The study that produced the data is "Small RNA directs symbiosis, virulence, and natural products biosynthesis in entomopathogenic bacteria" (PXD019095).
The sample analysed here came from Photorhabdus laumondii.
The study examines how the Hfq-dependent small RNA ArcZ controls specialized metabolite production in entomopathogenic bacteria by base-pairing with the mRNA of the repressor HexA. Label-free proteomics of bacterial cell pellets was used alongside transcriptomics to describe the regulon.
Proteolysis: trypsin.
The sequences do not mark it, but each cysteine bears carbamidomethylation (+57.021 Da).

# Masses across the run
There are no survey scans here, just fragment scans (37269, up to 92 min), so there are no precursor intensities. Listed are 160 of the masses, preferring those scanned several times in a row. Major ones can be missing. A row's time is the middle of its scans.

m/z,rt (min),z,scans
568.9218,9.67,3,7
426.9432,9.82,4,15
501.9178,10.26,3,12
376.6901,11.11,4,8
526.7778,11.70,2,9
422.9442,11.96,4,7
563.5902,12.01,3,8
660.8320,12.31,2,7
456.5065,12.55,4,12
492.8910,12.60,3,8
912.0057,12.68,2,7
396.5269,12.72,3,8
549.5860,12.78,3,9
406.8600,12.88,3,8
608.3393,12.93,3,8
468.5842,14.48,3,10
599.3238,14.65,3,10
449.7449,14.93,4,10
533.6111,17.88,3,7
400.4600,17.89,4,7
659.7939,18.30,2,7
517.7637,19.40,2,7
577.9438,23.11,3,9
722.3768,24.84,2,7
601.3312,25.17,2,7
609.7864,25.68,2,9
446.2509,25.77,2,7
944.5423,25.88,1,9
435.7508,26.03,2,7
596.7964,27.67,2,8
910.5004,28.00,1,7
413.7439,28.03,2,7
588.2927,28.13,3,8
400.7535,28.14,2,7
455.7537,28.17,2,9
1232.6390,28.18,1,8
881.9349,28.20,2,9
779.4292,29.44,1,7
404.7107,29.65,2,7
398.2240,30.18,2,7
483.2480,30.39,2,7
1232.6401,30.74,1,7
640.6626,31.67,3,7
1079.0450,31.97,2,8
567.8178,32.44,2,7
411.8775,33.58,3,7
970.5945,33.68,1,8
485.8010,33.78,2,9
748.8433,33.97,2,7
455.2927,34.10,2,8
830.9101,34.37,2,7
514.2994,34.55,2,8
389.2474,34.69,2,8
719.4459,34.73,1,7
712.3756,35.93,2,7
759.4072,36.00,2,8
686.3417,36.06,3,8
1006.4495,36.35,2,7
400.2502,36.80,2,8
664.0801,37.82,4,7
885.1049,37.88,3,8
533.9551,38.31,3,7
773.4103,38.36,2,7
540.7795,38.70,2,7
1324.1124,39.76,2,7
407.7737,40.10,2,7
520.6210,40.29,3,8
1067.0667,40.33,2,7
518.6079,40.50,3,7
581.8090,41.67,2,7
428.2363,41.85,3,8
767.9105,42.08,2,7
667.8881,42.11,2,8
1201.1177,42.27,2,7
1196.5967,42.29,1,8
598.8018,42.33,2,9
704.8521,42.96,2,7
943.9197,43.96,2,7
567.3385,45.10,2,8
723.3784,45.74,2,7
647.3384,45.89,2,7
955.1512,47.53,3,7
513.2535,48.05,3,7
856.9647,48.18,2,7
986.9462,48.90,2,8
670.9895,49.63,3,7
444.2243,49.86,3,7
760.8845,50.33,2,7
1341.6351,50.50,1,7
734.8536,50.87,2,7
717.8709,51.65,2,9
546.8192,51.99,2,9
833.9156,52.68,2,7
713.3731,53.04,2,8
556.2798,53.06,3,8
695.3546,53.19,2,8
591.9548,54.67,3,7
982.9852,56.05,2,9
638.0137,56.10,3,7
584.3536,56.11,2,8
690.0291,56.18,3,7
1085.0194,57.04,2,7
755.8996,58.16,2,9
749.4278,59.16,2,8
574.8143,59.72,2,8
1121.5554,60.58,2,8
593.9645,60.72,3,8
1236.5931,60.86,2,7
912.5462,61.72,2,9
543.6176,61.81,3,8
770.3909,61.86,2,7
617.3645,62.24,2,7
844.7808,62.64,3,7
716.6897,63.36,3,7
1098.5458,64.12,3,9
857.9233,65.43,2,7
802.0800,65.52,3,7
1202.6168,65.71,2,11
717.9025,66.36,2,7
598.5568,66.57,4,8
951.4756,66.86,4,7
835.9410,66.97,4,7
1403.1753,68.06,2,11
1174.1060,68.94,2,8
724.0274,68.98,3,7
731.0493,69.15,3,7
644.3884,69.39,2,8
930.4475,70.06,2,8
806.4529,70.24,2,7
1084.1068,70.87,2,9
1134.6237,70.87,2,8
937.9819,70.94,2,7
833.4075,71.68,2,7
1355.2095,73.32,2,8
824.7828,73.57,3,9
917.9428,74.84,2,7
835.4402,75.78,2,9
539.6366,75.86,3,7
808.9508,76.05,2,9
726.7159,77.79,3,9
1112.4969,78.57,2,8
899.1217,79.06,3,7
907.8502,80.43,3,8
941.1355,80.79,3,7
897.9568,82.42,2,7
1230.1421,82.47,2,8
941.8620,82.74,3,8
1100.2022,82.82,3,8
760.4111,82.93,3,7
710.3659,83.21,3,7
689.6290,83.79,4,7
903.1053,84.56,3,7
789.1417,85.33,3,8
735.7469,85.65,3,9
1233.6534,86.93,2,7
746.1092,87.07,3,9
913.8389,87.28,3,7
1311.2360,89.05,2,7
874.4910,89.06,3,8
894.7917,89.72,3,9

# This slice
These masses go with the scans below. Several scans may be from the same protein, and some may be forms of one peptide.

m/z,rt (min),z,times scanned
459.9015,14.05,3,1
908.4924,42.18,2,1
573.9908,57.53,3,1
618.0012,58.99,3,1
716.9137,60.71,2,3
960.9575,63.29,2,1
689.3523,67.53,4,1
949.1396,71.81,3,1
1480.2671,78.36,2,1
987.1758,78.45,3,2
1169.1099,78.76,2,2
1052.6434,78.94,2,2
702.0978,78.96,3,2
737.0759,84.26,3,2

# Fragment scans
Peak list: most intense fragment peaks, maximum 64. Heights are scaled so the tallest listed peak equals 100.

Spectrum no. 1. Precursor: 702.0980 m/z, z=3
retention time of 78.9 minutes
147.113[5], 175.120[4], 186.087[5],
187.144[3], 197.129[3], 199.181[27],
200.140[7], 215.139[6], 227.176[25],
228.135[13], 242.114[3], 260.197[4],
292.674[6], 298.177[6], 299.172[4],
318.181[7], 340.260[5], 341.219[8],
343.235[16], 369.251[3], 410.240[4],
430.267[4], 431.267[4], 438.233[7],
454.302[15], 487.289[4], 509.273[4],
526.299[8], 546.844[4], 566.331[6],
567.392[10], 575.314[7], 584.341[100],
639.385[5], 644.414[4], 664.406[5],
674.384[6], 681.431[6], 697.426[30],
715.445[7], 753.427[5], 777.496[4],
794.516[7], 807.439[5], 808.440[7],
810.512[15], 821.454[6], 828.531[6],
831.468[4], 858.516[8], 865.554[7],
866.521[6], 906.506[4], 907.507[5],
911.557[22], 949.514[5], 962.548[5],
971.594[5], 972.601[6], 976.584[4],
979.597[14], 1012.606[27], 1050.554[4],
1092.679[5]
Putative IDs: {"IILNIGGIANITTLLPGSPVK": "very strong"}
Protein: Anhydro-N-acetylmuramic acid kinase (anmK, Q7N3W4)
Peak annotations: y_1 at 147.113, int(AN) at 186.087, int(IT-CO) at 187.144, int(PV) at 197.129, a_2 at 199.181, int(LN-CO) at 200.140, int(IT) at 215.139, b_2 at 227.176, int(LN) at 228.135, int(PGS) at 242.114, y_6^2 at 292.674, int(IAN) at 299.172, b_3 at 340.260, int(ILN) at 341.219, y_3 at 343.235, y_4 at 430.267, int(PGSPV) at 438.233, b_4 at 454.302, y_5 at 487.289, y_6-H2O at 566.331, b_5 at 567.392, y_6 at 584.341, b_7-NH3 at 664.406, b_7 at 681.431, y_7 at 697.426, b_8-NH3 at 777.496, b_8 at 794.516, y_8 at 810.512, b_9 at 865.554, y_9 at 911.557, b_10 at 979.597, y_10 at 1012.606, b_11 at 1092.679

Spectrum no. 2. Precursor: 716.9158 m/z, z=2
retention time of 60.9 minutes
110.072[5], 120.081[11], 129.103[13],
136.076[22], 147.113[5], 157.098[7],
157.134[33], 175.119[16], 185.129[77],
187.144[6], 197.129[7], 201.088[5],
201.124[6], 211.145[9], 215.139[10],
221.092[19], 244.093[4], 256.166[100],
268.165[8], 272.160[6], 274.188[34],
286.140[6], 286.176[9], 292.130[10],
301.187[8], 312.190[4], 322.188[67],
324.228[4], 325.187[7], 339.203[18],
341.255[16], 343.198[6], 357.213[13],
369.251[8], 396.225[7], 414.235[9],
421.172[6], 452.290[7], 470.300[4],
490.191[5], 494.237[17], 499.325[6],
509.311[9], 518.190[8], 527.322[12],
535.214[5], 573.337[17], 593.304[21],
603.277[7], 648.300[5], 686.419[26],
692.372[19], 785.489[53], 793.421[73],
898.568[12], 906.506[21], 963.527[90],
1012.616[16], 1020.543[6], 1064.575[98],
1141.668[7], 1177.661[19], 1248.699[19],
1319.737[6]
Putative IDs: {"IAALTGITVVGDFR": "very strong"}
Protein: Anhydro-N-acetylmuramic acid kinase (anmK, Q7N3W4)
Peak annotations: imm F at 120.081, int(VG-CO) at 129.103, int(VG) at 157.098, a_2 at 157.134, y_1 at 175.119, b_2 at 185.129, int(LT-CO) at 187.144, int(LT-H2O) at 197.129, int(TV) at 201.124, int(LT) at 215.139, b_3 at 256.166, int(ALT-H2O) at 268.165, int(LTG) at 272.160, int(ALT) at 286.176, y_2 at 322.188, a_4 at 341.255, int(ALTG) at 343.198, int(AALT) at 357.213, b_4 at 369.251, b_5-H2O at 452.290, b_5 at 470.300, y_4 at 494.237, a_6 at 499.325, b_6-H2O at 509.311, b_6 at 527.322, y_5 at 593.304, y_6 at 692.372, y_7 at 793.421, y_8 at 906.506, y_9 at 963.527, y_10 at 1064.575, y_11 at 1177.661, y_12 at 1248.699, y_13 at 1319.737

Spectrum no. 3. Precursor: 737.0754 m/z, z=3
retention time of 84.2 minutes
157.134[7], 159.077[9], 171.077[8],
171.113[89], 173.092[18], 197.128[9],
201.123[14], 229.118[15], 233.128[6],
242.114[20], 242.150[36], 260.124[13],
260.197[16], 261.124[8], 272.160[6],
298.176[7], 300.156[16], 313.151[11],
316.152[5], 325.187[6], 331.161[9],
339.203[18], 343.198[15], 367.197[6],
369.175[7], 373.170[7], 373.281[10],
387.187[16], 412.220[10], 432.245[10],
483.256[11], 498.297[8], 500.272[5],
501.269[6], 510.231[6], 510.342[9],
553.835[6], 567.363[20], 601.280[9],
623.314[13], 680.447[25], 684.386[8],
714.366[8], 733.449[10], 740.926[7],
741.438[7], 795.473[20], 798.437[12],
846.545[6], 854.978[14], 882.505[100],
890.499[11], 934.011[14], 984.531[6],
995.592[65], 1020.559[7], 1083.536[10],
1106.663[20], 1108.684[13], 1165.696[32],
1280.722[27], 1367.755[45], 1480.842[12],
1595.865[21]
Putative IDs: {"GLATSAIDLSDGLISDLGHILK": "very strong"}
Protein: Thiamine-monophosphate kinase (thiL, A0A6L9JI49)
Peak annotations: int(SA) at 159.077, b_2 at 171.113, int(AT) at 173.092, int(LS) at 201.123, int(ID) at 229.118, int(ATS-H2O) at 242.114, b_3 at 242.150, int(ATS) at 260.124, y_2 at 260.197, int(SAI) at 272.160, int(AID) at 300.156, int(DLS) at 316.152, b_4-H2O at 325.187, int(ATSA) at 331.161, b_4 at 343.198, int(LSDG) at 373.170, y_3 at 373.281, int(SAID) at 387.187, b_5-H2O at 412.220, b_6-H2O at 483.256, y_9^2 at 498.297, b_6 at 501.269, y_4 at 510.342, y_5 at 567.363, y_6 at 680.447, y_13^2 at 684.386, y_14^2 at 740.926, y_14^2 13C at 741.438, y_7 at 795.473, y_15^2 at 798.437, y_16^2 at 854.978, y_8 at 882.505, y_17^2 at 890.499, y_18^2 at 934.011, y_19^2 at 984.531, y_9 at 995.592, b_12-H2O at 1083.536, y_10 at 1108.684, y_11 at 1165.696, y_12 at 1280.722, y_13 at 1367.755, y_14 at 1480.842, y_15 at 1595.865

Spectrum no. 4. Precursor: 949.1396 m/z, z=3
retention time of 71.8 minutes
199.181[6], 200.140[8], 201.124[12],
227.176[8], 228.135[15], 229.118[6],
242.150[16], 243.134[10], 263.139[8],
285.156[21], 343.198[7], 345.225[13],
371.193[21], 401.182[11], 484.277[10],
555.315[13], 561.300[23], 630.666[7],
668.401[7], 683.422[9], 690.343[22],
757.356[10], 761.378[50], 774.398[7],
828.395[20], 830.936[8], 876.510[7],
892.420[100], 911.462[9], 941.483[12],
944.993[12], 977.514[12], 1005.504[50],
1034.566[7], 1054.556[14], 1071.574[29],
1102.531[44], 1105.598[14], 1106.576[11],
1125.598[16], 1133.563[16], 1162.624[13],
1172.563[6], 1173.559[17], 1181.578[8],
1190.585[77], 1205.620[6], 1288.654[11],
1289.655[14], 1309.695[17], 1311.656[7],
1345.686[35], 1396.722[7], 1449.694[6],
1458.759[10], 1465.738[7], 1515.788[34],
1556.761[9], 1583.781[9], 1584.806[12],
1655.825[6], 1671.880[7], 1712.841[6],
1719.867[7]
Putative IDs: {"GALEIALAHTGAGFSCVGQIMAESEGIR": "very strong"}
Protein: Thiamine-monophosphate kinase (thiL, A0A6L9JI49)
Peak annotations: b_3 at 242.150, int(LE) at 243.134, a_4 at 343.198, y_3 at 345.225, b_4 at 371.193, b_5 at 484.277, b_6 at 555.315, y_5 at 561.300, b_7 at 668.401, y_6 at 690.343, y_7 at 761.378, y_8 at 892.420, y_9 at 1005.504, b_11 at 1034.566, b_12 at 1105.598, y_10 at 1133.563, b_13 at 1162.624, y_11-NH3 at 1173.559, y_23^2 at 1181.578, y_11 at 1190.585, y_12 at 1289.655, b_14 at 1309.695, b_15 at 1396.722, y_13 at 1449.694, b_16 at 1556.761, b_17 at 1655.825, b_18 at 1712.841
Further peaks fit a co-eluting peptide: NLGVGLGYALIAYQSTMK, charge 2, m/z 950.01; its peaks: b_2 at 228.135, b_3 at 285.156, y_6 at 757.356, y_7 at 828.395, y_8 at 941.483, y_9 at 1054.556, y_10 at 1125.598, y_11 at 1288.654, y_12 at 1345.686, y_13 at 1458.759, y_14 at 1515.788, y_16 at 1671.880

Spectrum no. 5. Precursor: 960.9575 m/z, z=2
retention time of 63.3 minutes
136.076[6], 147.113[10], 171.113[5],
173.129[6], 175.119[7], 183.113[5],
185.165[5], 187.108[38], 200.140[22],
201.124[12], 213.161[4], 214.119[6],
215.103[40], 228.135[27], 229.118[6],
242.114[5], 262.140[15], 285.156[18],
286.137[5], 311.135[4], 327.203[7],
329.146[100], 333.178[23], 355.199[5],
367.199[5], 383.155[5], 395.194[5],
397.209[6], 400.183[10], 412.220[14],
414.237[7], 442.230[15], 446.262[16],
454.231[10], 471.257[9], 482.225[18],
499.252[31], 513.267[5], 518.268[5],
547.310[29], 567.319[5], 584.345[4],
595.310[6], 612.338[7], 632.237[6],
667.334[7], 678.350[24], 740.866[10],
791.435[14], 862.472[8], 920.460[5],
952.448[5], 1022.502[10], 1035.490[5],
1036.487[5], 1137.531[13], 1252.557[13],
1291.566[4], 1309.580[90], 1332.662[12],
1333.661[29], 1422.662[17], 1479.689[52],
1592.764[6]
Putative IDs: {"DVNLGIGDDCALMTLADK": "very strong"}
Protein: Thiamine-monophosphate kinase (thiL, A0A6L9JI49)
Peak annotations: y_1 at 147.113, int(LG) at 171.113, a_2 at 187.108, int(NL-CO) at 200.140, int(VN) at 214.119, b_2 at 215.103, int(NL) at 228.135, y_2 at 262.140, int(NLG) at 285.156, int(IGD) at 286.137, b_3-H2O at 311.135, b_3 at 329.146, y_3 at 333.178, a_4 at 414.237, b_4 at 442.230, y_4 at 446.262, a_5 at 471.257, b_5-NH3 at 482.225, b_5 at 499.252, y_5 at 547.310, a_6 at 584.345, b_6-NH3 at 595.310, b_6 at 612.338, y_6 at 678.350, y_7 at 791.435, y_8 at 862.472, p-NH3^2 at 952.448, y_9 at 1022.502, y_10 at 1137.531, y_11 at 1252.557, y_12-H2O at 1291.566, y_12 at 1309.580, y_13 at 1422.662, y_14 at 1479.689, y_15 at 1592.764
Further peaks fit a co-eluting peptide: VLNIFPSIDTGVCAASVR, charge 2, m/z 960.01; its peaks: y_1 at 175.119, b_2 at 213.161, b_3 at 327.203, y_9 at 920.460, y_10 at 1035.490, y_13 at 1332.662

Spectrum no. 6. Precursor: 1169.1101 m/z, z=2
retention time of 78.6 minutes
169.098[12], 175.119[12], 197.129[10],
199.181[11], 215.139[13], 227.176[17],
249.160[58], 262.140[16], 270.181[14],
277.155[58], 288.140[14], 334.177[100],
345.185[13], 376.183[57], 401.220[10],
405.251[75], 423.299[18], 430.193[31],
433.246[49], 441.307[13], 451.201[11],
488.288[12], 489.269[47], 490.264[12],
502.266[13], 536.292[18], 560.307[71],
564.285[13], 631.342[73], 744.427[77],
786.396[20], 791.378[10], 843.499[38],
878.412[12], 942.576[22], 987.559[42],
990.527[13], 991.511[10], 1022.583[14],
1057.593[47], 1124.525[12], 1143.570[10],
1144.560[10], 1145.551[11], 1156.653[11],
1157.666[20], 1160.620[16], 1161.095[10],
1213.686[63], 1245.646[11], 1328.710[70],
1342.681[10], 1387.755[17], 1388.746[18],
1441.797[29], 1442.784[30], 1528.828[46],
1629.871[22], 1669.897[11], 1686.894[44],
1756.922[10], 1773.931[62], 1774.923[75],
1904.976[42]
Putative IDs: {"YIGVMSGTSLDGVDVVLAAINDK": "very strong"}
Protein: Anhydro-N-acetylmuramic acid kinase (anmK, Q7N3W4)
Peak annotations: a_2 at 249.160, y_2 at 262.140, int(IGV) at 270.181, b_2 at 277.155, int(GVM) at 288.140, b_3 at 334.177, y_3 at 376.183, int(IGVM) at 401.220, a_4 at 405.251, b_4 at 433.246, y_4 at 489.269, y_4 13C at 490.264, a_5 at 536.292, y_5 at 560.307, b_5 at 564.285, y_6 at 631.342, y_7 at 744.427, b_8-H2O at 791.378, y_8 at 843.499, b_9-H2O at 878.412, y_10 at 1057.593, b_11 at 1124.525, y_11 at 1156.653, y_12 at 1213.686, y_13 at 1328.710, y_14 at 1441.797, y_14 13C at 1442.784, y_15 at 1528.828, y_16 at 1629.871, y_17 at 1686.894, y_18 at 1773.931, y_18 13C at 1774.923, y_19 at 1904.976

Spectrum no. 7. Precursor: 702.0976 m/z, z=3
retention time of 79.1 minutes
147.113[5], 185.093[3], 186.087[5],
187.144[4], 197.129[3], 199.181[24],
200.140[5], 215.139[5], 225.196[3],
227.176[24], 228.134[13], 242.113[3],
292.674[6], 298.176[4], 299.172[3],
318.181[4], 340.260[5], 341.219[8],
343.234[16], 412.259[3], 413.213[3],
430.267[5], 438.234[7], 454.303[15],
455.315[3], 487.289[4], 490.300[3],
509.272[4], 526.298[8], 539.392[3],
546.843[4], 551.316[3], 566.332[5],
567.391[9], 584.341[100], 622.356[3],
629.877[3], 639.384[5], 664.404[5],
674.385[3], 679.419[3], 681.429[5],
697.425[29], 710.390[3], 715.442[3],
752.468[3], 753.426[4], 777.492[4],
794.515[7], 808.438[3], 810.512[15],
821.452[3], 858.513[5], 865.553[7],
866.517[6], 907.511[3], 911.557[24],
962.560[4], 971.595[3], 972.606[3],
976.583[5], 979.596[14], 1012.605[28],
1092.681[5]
Same precursor as scan 1 and at about the same time. Shared peaks include that scan's y_4, y_5, y_6, y_6^2, y_7, y_8, y_9 and y_10.
Putative IDs: {"IILNIGGIANITTLLPGSPVK": "very strong"}
Protein: Anhydro-N-acetylmuramic acid kinase (anmK, Q7N3W4)
Peak annotations: y_1 at 147.113, int(SP) at 185.093, int(AN) at 186.087, int(IT-CO) at 187.144, int(PV) at 197.129, a_2 at 199.181, int(LN-CO) at 200.140, int(IT) at 215.139, b_2 at 227.176, int(LN) at 228.134, int(PGS) at 242.113, y_6^2 at 292.674, int(IAN) at 299.172, b_3 at 340.260, int(ILN) at 341.219, y_3 at 343.234, y_4-H2O at 412.259, y_4 at 430.267, int(PGSPV) at 438.234, b_4 at 454.303, y_5 at 487.289, a_5 at 539.392, y_6-H2O at 566.332, b_5 at 567.391, y_6 at 584.341, b_7-NH3 at 664.404, y_7-H2O at 679.419, b_7 at 681.429, y_7 at 697.425, b_8-NH3 at 777.492, b_8 at 794.515, y_8 at 810.512, b_9 at 865.553, y_9 at 911.557, b_10-NH3 at 962.560, b_10 at 979.596, y_10 at 1012.605, b_11 at 1092.681

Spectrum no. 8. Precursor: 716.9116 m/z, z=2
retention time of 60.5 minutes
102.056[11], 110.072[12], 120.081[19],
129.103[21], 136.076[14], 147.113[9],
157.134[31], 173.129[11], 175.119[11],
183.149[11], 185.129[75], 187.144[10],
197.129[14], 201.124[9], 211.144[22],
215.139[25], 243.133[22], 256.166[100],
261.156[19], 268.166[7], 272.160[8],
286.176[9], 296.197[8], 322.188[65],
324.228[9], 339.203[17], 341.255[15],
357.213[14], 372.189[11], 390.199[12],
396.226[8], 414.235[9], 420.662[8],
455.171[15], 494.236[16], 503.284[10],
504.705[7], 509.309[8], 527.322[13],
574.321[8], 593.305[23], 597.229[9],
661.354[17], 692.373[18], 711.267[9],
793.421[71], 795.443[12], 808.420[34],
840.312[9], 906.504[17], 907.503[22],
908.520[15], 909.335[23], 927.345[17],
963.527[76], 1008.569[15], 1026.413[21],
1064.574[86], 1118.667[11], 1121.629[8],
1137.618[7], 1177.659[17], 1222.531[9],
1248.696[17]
The same precursor as scan 2 and at about the same time. The peaks in common include that scan's y_5, y_6, y_7, y_8, y_9, y_10, y_11 and y_12.
Putative IDs: {"IAALTGITVVGDFR": "very strong"}
Protein: Anhydro-N-acetylmuramic acid kinase (anmK, Q7N3W4)
Peak annotations: imm F at 120.081, a_2 at 157.134, int(TV-CO) at 173.129, y_1 at 175.119, b_2 at 185.129, int(LT-CO) at 187.144, int(LT-H2O) at 197.129, int(TV) at 201.124, int(LT) at 215.139, b_3 at 256.166, int(ALT-H2O) at 268.166, int(LTG) at 272.160, int(ALT) at 286.176, y_2 at 322.188, int(AALT) at 357.213, y_4 at 494.236, b_6-H2O at 509.309, b_6 at 527.322, y_5 at 593.305, y_6 at 692.373, y_7 at 793.421, y_8 at 906.504, y_9 at 963.527, y_10 at 1064.574, y_11 at 1177.659, y_12 at 1248.696

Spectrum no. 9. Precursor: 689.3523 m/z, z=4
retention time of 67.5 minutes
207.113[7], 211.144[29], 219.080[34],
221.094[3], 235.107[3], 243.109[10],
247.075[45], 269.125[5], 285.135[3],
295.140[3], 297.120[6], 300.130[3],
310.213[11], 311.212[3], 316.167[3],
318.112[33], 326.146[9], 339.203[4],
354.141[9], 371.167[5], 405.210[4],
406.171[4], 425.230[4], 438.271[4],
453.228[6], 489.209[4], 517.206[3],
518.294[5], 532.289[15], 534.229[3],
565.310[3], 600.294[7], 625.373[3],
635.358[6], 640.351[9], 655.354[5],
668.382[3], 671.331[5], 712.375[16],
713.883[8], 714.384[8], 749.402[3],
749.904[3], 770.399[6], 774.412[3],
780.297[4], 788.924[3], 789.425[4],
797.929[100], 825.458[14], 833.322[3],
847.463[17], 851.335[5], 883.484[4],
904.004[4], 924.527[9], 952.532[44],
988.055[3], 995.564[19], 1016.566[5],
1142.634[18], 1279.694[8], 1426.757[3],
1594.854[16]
Putative IDs: {"DMAYGGQGAPLVPAFHFAVLGHLTER": "very strong"}
Protein: Anhydro-N-acetylmuramic acid kinase (anmK, Q7N3W4)
Peak annotations: int(AY-CO) at 207.113, int(PL) at 211.144, a_2 at 219.080, int(YG) at 221.094, int(AY) at 235.107, int(GGQ) at 243.109, b_2 at 247.075, int(FH) at 285.135, int(GGQG) at 300.130, int(PLV) at 310.213, int(PLV) 13C at 311.212, int(PAF) at 316.167, b_3 at 318.112, int(GAPL) at 339.203, y_3 at 405.210, int(YGGQ) at 406.171, int(PAFH) at 453.228, y_4 at 518.294, y_14^3 at 532.289, y_15^3 at 565.310, int(PAFHF) at 600.294, int(PLVPAF) at 625.373, y_17^3 at 635.358, y_11^2 at 640.351, y_5 at 655.354, int(PAFHFA) at 671.331, y_6 at 712.375, y_12^2 at 713.883, y_12^2 13C at 714.384, y_13^2 at 749.402, y_13^2 13C at 749.904, b_8 at 780.297, y_14-H2O^2 at 788.924, y_14-H2O^2 13C at 789.425, y_14^2 at 797.929, y_7 at 825.458, b_9-H2O at 833.322, y_15^2 at 847.463, b_9 at 851.335, y_16^2 at 904.004, y_8 at 924.527, y_17^2 at 952.532, y_18^2 at 988.055, y_9 at 995.564, y_19^2 at 1016.566, y_10 at 1142.634, y_11 at 1279.694, y_12 at 1426.757, y_14 at 1594.854

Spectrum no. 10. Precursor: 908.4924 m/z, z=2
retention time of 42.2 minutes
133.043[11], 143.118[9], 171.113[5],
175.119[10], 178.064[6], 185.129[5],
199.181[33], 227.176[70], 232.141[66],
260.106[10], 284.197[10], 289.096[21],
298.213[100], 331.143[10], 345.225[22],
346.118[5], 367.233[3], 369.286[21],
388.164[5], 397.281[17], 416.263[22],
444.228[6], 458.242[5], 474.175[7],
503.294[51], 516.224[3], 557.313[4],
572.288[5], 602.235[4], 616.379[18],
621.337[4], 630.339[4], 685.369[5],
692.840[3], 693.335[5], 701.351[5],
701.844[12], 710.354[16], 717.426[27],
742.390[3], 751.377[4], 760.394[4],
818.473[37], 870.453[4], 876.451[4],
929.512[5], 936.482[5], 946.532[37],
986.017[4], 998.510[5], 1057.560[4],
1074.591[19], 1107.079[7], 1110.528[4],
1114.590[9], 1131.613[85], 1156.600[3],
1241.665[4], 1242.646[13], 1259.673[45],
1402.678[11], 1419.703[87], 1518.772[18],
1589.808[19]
Putative IDs: {"ILAVCQGQQTTLSAIGR": "very strong"}
Protein: Anhydro-N-acetylmuramic acid kinase (anmK, Q7N3W4)
Peak annotations: imm C(cam) at 133.043, int(AV-CO) at 143.118, int(AV) at 171.113, y_1 at 175.119, int(LA) at 185.129, a_2 at 199.181, b_2 at 227.176, y_2 at 232.141, int(VC) at 260.106, int(LAV) at 284.197, int(CQ) at 289.096, b_3 at 298.213, int(AVC) at 331.143, y_3 at 345.225, int(CQG) at 346.118, a_4 at 369.286, int(VCQ) at 388.164, b_4 at 397.281, y_4 at 416.263, int(LAVC) at 444.228, int(CQGQ) at 474.175, y_5 at 503.294, b_5 at 557.313, y_6 at 616.379, y_12-H2O^2 at 621.337, y_12^2 at 630.339, b_6 at 685.369, y_13-H2O^2 at 701.351, y_13-NH3^2 at 701.844, y_13^2 at 710.354, y_7 at 717.426, b_7 at 742.390, y_14-NH3^2 at 751.377, y_8 at 818.473, b_8 at 870.453, y_9-NH3 at 929.512, y_9 at 946.532, b_9 at 998.510, y_10-NH3 at 1057.560, y_10 at 1074.591, y_11-NH3 at 1114.590, y_11 at 1131.613, y_12-H2O at 1241.665, y_12-NH3 at 1242.646, y_12 at 1259.673, y_13-NH3 at 1402.678, y_13 at 1419.703, y_14 at 1518.772, y_15 at 1589.808

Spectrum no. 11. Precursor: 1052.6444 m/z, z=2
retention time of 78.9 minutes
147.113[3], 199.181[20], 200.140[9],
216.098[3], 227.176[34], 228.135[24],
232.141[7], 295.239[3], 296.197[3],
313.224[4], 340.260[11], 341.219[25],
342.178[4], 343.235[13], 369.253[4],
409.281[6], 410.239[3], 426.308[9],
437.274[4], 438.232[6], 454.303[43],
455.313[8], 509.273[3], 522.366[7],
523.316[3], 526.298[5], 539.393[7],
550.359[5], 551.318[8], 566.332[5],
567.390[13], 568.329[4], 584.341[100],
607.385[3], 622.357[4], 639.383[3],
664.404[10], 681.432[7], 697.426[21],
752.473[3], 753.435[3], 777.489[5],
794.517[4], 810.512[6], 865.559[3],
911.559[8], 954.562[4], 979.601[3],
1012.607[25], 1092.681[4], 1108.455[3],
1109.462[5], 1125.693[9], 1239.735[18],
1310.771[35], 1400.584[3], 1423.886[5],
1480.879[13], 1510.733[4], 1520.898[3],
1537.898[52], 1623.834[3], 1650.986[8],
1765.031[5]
The same neutral mass as scan 1, at another charge and at about the same time. The peaks in common include that scan's b_11, y_1, y_3, y_6, y_7, y_8, y_9 and y_10.
Putative IDs: {"IILNIGGIANITTLLPGSPVK": "very strong"}
Protein: Anhydro-N-acetylmuramic acid kinase (anmK, Q7N3W4)
Peak annotations: y_1 at 147.113, a_2 at 199.181, int(LN-CO) at 200.140, b_2 at 227.176, int(LN) at 228.135, b_3 at 340.260, int(ILN) at 341.219, int(NIGG) at 342.178, y_3 at 343.235, a_4 at 426.308, b_4-NH3 at 437.274, int(PGSPV) at 438.232, b_4 at 454.303, b_4 13C at 455.313, a_5 at 539.393, b_5-NH3 at 550.359, y_6-H2O at 566.332, b_5 at 567.390, y_6 at 584.341, b_6-NH3 at 607.385, b_7-NH3 at 664.404, b_7 at 681.432, y_7 at 697.426, b_8-NH3 at 777.489, b_8 at 794.517, y_8 at 810.512, b_9 at 865.559, y_9 at 911.559, b_10 at 979.601, y_10 at 1012.607, b_11 at 1092.681, y_11 at 1125.693, y_12 at 1239.735, y_13 at 1310.771, y_15 at 1480.879, y_16 at 1537.898, y_17 at 1650.986, y_18 at 1765.031

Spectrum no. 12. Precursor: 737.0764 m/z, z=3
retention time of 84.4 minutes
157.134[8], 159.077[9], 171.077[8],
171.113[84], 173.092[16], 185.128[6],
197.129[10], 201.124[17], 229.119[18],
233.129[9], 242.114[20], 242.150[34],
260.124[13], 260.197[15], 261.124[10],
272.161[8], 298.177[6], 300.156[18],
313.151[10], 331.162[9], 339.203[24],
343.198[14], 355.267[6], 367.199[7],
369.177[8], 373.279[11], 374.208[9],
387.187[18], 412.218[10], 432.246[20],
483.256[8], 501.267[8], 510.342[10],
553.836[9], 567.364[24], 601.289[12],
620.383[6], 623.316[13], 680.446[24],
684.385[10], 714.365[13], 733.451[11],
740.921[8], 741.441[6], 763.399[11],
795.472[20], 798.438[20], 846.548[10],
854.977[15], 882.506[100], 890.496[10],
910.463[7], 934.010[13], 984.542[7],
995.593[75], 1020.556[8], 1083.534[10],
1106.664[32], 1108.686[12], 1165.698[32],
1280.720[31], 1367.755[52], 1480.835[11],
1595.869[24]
The same precursor as scan 3 and at about the same time. Shared peaks include that scan's y_14, y_14^2, y_15, y_15^2, y_16^2, y_17^2, y_18^2 and y_19^2.
Putative IDs: {"GLATSAIDLSDGLISDLGHILK": "very strong"}
Protein: Thiamine-monophosphate kinase (thiL, A0A6L9JI49)
Peak annotations: int(LA-CO) at 157.134, int(SA) at 159.077, b_2 at 171.113, int(AT) at 173.092, int(LA) at 185.128, int(LS) at 201.124, int(ID) at 229.119, int(ATS-H2O) at 242.114, b_3 at 242.150, int(ATS) at 260.124, y_2 at 260.197, int(SAI) at 272.161, int(AID) at 300.156, int(ATSA) at 331.162, b_4 at 343.198, y_3-H2O at 355.267, y_3 at 373.279, int(SAID) at 387.187, b_5-H2O at 412.218, b_6-H2O at 483.256, b_6 at 501.267, y_4 at 510.342, y_5 at 567.364, y_6 at 680.446, y_13^2 at 684.385, y_14^2 at 740.921, y_7 at 795.472, y_15^2 at 798.438, y_16^2 at 854.977, y_8 at 882.506, y_17^2 at 890.496, y_18^2 at 934.010, y_19^2 at 984.542, y_9 at 995.593, b_12-H2O at 1083.534, y_10 at 1108.686, y_11 at 1165.698, y_12 at 1280.720, y_13 at 1367.755, y_14 at 1480.835, y_15 at 1595.869

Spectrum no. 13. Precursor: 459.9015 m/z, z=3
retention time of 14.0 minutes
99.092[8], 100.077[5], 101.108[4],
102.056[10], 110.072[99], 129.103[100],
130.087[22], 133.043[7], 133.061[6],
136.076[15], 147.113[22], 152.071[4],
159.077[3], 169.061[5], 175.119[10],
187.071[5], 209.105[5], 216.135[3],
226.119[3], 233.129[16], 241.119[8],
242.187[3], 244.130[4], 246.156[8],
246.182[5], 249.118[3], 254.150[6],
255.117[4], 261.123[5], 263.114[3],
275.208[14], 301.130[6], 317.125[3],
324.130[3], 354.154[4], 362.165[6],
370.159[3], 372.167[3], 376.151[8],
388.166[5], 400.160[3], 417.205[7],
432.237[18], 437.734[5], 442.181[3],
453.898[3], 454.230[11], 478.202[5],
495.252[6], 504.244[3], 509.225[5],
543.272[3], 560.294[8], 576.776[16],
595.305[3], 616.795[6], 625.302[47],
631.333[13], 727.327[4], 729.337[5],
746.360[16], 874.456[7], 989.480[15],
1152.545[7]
Putative IDs: {"KPYDKDAQWAR": "very strong"}
Protein: Anhydro-N-acetylmuramic acid kinase (anmK, Q7N3W4)
Peak annotations: a_1 at 101.108, imm Y at 136.076, y_1 at 175.119, y_2 at 246.156, int(PYD) at 376.151, y_10^3 at 417.205, y_3 at 432.237, y_7^2 at 437.734, p-H2O^3 at 453.898, p-NH3^3 at 454.230, b_4 at 504.244, y_4-NH3 at 543.272, y_4 at 560.294, y_9^2 at 576.776, y_10-NH3^2 at 616.795, y_10^2 at 625.302, y_5 at 631.333, y_6 at 746.360, y_7 at 874.456, y_8 at 989.480, y_9 at 1152.545

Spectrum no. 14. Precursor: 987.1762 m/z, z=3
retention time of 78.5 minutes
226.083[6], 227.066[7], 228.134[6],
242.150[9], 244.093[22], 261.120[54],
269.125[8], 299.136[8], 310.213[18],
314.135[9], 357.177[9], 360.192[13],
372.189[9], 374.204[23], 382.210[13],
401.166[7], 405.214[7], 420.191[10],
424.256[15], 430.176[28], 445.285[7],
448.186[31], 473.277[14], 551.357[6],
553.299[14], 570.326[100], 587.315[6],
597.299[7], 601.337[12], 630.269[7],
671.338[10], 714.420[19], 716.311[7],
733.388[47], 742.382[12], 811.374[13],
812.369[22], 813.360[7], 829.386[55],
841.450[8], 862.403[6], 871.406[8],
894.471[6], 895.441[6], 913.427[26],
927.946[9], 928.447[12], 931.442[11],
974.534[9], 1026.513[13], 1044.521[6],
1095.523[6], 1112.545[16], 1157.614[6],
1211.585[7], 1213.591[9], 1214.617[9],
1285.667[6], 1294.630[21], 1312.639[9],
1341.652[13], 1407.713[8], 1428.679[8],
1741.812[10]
Putative IDs: {"TMSGAPGNLPSVTGASTETILGAIYPVINQ": "strong"}
Protein: Anhydro-N-acetylmuramic acid kinase (anmK, Q7N3W4)
Peak annotations: int(NL) at 228.134, int(LGA) at 242.150, y_2-NH3 at 244.093, y_2 at 261.120, int(PGN) at 269.125, int(PVI) at 310.213, y_3-NH3 at 357.177, int(YPV) at 360.192, y_3 at 374.204, int(PGNL) at 382.210, int(GAIY) at 405.214, a_5 at 420.191, int(PVIN) at 424.256, b_5-H2O at 430.176, b_5 at 448.186, y_4 at 473.277, y_5-NH3 at 553.299, y_5 at 570.326, b_8 at 716.311, y_6 at 733.388, b_9-H2O at 811.374, b_9-NH3 at 812.369, b_9-NH3 13C at 813.360, b_9 at 829.386, y_9 at 974.534, b_12-NH3 at 1095.523, b_12 at 1112.545, b_13 at 1213.591, b_15 at 1341.652, b_16 at 1428.679, b_19-H2O at 1741.812

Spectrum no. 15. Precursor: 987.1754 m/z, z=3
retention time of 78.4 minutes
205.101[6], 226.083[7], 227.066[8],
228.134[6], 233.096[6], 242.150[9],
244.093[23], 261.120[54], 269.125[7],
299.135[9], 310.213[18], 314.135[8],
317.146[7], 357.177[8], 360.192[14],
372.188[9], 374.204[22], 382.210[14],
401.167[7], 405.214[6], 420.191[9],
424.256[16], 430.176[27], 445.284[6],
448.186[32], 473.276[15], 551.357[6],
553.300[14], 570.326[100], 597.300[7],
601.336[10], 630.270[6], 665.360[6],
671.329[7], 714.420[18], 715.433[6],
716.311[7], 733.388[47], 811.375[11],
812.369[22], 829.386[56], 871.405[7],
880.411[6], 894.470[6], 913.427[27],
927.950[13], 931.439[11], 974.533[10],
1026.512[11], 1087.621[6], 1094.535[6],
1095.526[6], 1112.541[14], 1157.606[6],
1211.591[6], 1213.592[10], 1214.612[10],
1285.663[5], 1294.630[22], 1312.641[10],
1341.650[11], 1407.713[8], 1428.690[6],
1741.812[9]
Same precursor as scan 14 and at about the same time. Recurring here: that scan's b_15, b_16, y_2, y_3, y_4, y_5, y_6 and y_9.
Putative IDs: {"TMSGAPGNLPSVTGASTETILGAIYPVINQ": "very strong"}
Protein: Anhydro-N-acetylmuramic acid kinase (anmK, Q7N3W4)
Peak annotations: a_2 at 205.101, int(NL) at 228.134, b_2 at 233.096, int(LGA) at 242.150, y_2-NH3 at 244.093, y_2 at 261.120, int(PGN) at 269.125, int(PVI) at 310.213, int(TGAS) at 317.146, y_3-NH3 at 357.177, int(YPV) at 360.192, y_3 at 374.204, int(PGNL) at 382.210, int(GAIY) at 405.214, a_5 at 420.191, int(PVIN) at 424.256, b_5-H2O at 430.176, b_5 at 448.186, y_4 at 473.276, y_5-NH3 at 553.300, y_5 at 570.326, b_8 at 716.311, y_6 at 733.388, b_9-H2O at 811.375, b_9-NH3 at 812.369, b_9 at 829.386, y_9 at 974.533, y_10 at 1087.621, b_12-H2O at 1094.535, b_12-NH3 at 1095.526, b_12 at 1112.541, b_13 at 1213.592, b_13 13C at 1214.612, b_15 at 1341.650, b_16 at 1428.690, b_19-H2O at 1741.812

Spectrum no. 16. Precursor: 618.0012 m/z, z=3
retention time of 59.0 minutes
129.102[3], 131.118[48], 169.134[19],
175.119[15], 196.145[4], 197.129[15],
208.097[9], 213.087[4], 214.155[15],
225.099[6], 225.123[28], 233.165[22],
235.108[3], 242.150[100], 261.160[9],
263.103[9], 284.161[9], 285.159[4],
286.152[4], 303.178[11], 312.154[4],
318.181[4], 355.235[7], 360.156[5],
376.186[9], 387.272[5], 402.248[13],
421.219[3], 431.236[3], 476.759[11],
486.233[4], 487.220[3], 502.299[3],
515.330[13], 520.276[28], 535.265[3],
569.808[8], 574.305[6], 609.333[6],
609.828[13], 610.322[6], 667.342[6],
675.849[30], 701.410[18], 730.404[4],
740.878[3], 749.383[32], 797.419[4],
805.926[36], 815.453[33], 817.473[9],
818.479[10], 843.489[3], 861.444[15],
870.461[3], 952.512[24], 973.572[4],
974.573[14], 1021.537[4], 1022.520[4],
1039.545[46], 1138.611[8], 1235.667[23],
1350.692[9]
Putative IDs: {"LQIFDPVSHNWLVQR": "very strong"}
Protein: Thiamine-monophosphate kinase (thiL, A0A6L9JI49)
Peak annotations: int(PV-CO) at 169.134, y_1 at 175.119, int(PV) at 197.129, int(DP) at 213.087, a_2 at 214.155, int(SH) at 225.099, b_2-NH3 at 225.123, int(IF-CO) at 233.165, int(FD-CO) at 235.108, b_2 at 242.150, int(IF) at 261.160, int(FD) at 263.103, int(PVS) at 284.161, int(PVS) 13C at 285.159, y_2-NH3 at 286.152, y_2 at 303.178, int(DPV) at 312.154, b_3 at 355.235, int(FDP) at 360.156, int(IFD) at 376.186, y_3 at 402.248, int(PVSH) at 421.219, y_7^2 at 476.759, b_4 at 502.299, y_4 at 515.330, y_8^2 at 520.276, int(PVSHN) at 535.265, y_9^2 at 569.808, y_10-H2O^2 at 609.333, y_10-NH3^2 at 609.828, y_10-NH3^2 13C at 610.322, y_11-NH3^2 at 667.342, y_11^2 at 675.849, y_5 at 701.410, y_12^2 at 749.383, y_13-NH3^2 at 797.419, y_13^2 at 805.926, y_6 at 815.453, y_14-NH3^2 at 861.444, y_7 at 952.512, y_8-H2O at 1021.537, y_8-NH3 at 1022.520, y_8 at 1039.545, y_9 at 1138.611, y_10 at 1235.667, y_11 at 1350.692

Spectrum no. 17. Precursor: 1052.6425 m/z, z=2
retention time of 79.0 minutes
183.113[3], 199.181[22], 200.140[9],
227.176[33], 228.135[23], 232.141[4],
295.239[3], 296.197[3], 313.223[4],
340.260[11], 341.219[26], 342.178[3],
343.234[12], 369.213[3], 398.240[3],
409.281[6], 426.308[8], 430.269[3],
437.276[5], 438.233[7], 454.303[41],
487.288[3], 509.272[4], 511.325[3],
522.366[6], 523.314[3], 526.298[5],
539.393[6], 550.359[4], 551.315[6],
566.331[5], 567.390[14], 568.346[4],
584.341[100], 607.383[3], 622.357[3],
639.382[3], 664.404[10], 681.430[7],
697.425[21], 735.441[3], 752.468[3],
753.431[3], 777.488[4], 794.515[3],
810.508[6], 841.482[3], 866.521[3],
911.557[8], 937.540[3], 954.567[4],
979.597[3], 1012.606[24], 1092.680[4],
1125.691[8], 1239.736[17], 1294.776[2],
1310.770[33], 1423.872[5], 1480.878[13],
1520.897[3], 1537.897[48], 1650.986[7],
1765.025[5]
Same neutral mass as scan 7, at another charge and at about the same time. Recurring here: scan 7's y_3, y_4, y_5, y_6, y_7, y_8, y_9 and y_10.
Putative IDs: {"IILNIGGIANITTLLPGSPVK": "very strong"}
Protein: Anhydro-N-acetylmuramic acid kinase (anmK, Q7N3W4)
Peak annotations: a_2 at 199.181, int(LN-CO) at 200.140, b_2 at 227.176, int(LN) at 228.135, b_3 at 340.260, int(ILN) at 341.219, int(NIGG) at 342.178, y_3 at 343.234, int(LNIG) at 398.240, a_4 at 426.308, y_4 at 430.269, b_4-NH3 at 437.276, int(PGSPV) at 438.233, b_4 at 454.303, y_5 at 487.288, a_5 at 539.393, b_5-NH3 at 550.359, y_6-H2O at 566.331, b_5 at 567.390, y_6 at 584.341, b_6-NH3 at 607.383, b_7-NH3 at 664.404, b_7 at 681.430, y_7 at 697.425, b_8-NH3 at 777.488, b_8 at 794.515, y_8 at 810.508, y_9 at 911.557, b_10 at 979.597, y_10 at 1012.606, b_11 at 1092.680, y_11 at 1125.691, y_12 at 1239.736, b_13 at 1294.776, y_13 at 1310.770, y_15 at 1480.878, y_16 at 1537.897, y_17 at 1650.986, y_18 at 1765.025

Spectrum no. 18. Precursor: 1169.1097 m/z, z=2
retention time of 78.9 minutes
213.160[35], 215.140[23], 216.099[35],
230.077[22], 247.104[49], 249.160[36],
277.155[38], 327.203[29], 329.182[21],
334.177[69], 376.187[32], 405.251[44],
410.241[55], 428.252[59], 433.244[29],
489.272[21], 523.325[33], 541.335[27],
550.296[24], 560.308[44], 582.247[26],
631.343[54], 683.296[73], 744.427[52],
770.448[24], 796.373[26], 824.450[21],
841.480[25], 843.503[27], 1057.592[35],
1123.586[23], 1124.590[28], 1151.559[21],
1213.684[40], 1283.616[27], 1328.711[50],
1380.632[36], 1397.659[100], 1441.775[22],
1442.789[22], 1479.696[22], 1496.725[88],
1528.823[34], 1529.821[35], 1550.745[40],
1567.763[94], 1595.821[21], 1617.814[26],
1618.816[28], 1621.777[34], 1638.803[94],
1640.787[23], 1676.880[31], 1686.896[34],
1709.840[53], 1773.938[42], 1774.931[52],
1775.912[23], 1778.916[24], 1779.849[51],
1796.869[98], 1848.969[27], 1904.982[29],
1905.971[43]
Same precursor as scan 6 and at about the same time. Recurring here: that scan's y_10, y_12, y_13, y_14, y_15, y_17, y_18 and y_19.
Putative IDs: {"YIGVMSGTSLDGVDVVLAAINDK": "very strong"}
Protein: Anhydro-N-acetylmuramic acid kinase (anmK, Q7N3W4)
Peak annotations: a_2 at 249.160, b_2 at 277.155, b_3 at 334.177, y_3 at 376.187, a_4 at 405.251, b_4 at 433.244, y_4 at 489.272, y_5 at 560.308, y_6 at 631.343, y_7 at 744.427, y_8 at 843.503, y_10 at 1057.592, y_12 at 1213.684, y_13 at 1328.711, y_14 at 1441.775, y_14 13C at 1442.789, y_15 at 1528.823, y_15 13C at 1529.821, y_17 at 1686.896, y_18 at 1773.938, y_18 13C at 1774.931, y_18 13C2 at 1775.912, b_19 at 1848.969, y_19 at 1904.982, y_19 13C at 1905.971

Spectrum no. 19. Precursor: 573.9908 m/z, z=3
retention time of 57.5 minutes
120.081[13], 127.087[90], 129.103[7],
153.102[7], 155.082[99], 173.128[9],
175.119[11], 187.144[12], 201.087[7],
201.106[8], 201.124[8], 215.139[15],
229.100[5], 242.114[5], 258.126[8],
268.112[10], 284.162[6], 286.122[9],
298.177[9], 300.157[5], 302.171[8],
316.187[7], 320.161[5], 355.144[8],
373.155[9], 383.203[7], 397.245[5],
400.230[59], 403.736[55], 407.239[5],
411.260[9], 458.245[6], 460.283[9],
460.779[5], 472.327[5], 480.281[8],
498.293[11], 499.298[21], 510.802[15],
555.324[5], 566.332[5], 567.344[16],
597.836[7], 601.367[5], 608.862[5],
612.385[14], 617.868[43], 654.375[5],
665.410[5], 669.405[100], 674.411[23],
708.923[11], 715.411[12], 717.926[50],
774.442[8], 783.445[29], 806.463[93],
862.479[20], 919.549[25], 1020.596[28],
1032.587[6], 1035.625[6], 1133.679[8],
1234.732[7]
Putative IDs: {"GPMSLTLTIHGLVPAGR": "very strong"}
Protein: Thiamine-monophosphate kinase (thiL, A0A6L9JI49)
Peak annotations: a_2 at 127.087, b_2 at 155.082, int(SL-CO) at 173.128, y_1 at 175.119, int(LT-CO) at 187.144, int(PM-CO) at 201.106, int(SL) at 201.124, int(LT) at 215.139, int(PM) at 229.100, a_3 at 258.126, b_3-H2O at 268.112, int(SLT-H2O) at 284.162, b_3 at 286.122, int(TLT-H2O) at 298.177, int(SLT) at 302.171, int(TLT) at 316.187, b_4-H2O at 355.144, b_4 at 373.155, y_4-NH3 at 383.203, y_4 at 400.230, y_8^2 at 403.736, int(HGLV) at 407.239, y_5 at 499.298, y_10^2 at 510.802, y_11^2 at 567.344, y_12-H2O^2 at 608.862, y_6 at 612.385, y_12^2 at 617.868, y_13-H2O^2 at 665.410, y_7 at 669.405, y_13^2 at 674.411, y_14-H2O^2 at 708.923, y_14^2 at 717.926, y_15-H2O^2 at 774.442, y_15^2 at 783.445, y_8 at 806.463, y_9 at 919.549, y_10 at 1020.596, y_11 at 1133.679, y_12 at 1234.732

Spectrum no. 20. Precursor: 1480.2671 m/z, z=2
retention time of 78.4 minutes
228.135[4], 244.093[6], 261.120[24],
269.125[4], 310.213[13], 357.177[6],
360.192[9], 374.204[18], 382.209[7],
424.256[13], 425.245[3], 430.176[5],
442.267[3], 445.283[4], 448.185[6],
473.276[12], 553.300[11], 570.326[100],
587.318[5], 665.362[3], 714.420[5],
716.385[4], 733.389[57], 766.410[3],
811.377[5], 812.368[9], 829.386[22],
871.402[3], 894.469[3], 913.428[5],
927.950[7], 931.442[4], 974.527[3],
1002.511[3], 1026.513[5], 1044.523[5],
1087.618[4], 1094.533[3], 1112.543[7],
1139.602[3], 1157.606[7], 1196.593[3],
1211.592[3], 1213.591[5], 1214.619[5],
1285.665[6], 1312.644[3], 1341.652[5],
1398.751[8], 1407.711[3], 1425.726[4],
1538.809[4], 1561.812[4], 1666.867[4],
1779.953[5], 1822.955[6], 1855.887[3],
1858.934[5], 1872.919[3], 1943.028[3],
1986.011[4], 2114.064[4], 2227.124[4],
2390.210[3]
The same neutral mass as scan 14, in a different charge state and at about the same time. Shared peaks include scan 14's b_13, b_15, y_2, y_3, y_4, y_5, y_6 and y_9.
Putative IDs: {"TMSGAPGNLPSVTGASTETILGAIYPVINQ": "strong"}
Protein: Anhydro-N-acetylmuramic acid kinase (anmK, Q7N3W4)
Peak annotations: int(NL) at 228.135, y_2-NH3 at 244.093, y_2 at 261.120, int(PGN) at 269.125, int(PVI) at 310.213, y_3-NH3 at 357.177, int(YPV) at 360.192, y_3 at 374.204, int(PGNL) at 382.209, int(PVIN) at 424.256, b_5-H2O at 430.176, b_5 at 448.185, y_4 at 473.276, y_5-NH3 at 553.300, y_5 at 570.326, y_6 at 733.389, b_9-H2O at 811.377, b_9-NH3 at 812.368, b_9 at 829.386, y_9 at 974.527, y_10 at 1087.618, b_12-H2O at 1094.533, b_12 at 1112.543, b_13-NH3 at 1196.593, b_13 at 1213.591, b_15 at 1341.652, b_20-NH3 at 1855.887, b_20 at 1872.919, b_21 at 1986.011, b_23 at 2114.064, b_24 at 2227.124, b_25 at 2390.210

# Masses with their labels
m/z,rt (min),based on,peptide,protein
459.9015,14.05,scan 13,KPYDKDAQWAR,anmK
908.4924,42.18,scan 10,ILAVCQGQQTTLSAIGR,anmK
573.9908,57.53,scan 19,GPMSLTLTIHGLVPAGR,thiL
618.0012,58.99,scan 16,LQIFDPVSHNWLVQR,thiL
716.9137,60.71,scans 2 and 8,IAALTGITVVGDFR,anmK
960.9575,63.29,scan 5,DVNLGIGDDCALMTLADK,thiL
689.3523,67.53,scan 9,DMAYGGQGAPLVPAFHFAVLGHLTER,anmK
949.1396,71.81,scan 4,GALEIALAHTGAGFSCVGQIMAESEGIR,thiL
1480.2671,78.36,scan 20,TMSGAPGNLPSVTGASTETILGAIYPVINQ,anmK
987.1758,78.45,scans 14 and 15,TMSGAPGNLPSVTGASTETILGAIYPVINQ,anmK
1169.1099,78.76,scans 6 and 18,YIGVMSGTSLDGVDVVLAAINDK,anmK
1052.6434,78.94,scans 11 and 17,IILNIGGIANITTLLPGSPVK,anmK
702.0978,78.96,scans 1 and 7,IILNIGGIANITTLLPGSPVK,anmK
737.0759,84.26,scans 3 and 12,GLATSAIDLSDGLISDLGHILK,thiL

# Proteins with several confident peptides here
- Scans 1, 2, 6, 7, 8, 9, 10, 11, 13, 14, 15, 17, 18 and 20: 7 peptides of Anhydro-N-acetylmuramic acid kinase (anmK, Q7N3W4). These scans cover residues 8-30, 50-66, 123-136, 139-164, 166-186, 207-217 and 343-372 of its 372 residues.
- Scans 3, 4, 5, 12, 16 and 19: 5 peptides of Thiamine-monophosphate kinase (thiL, A0A6L9JI49). These scans cover residues 22-39, 126-142, 175-189, 205-226 and 277-304 of its 329 residues.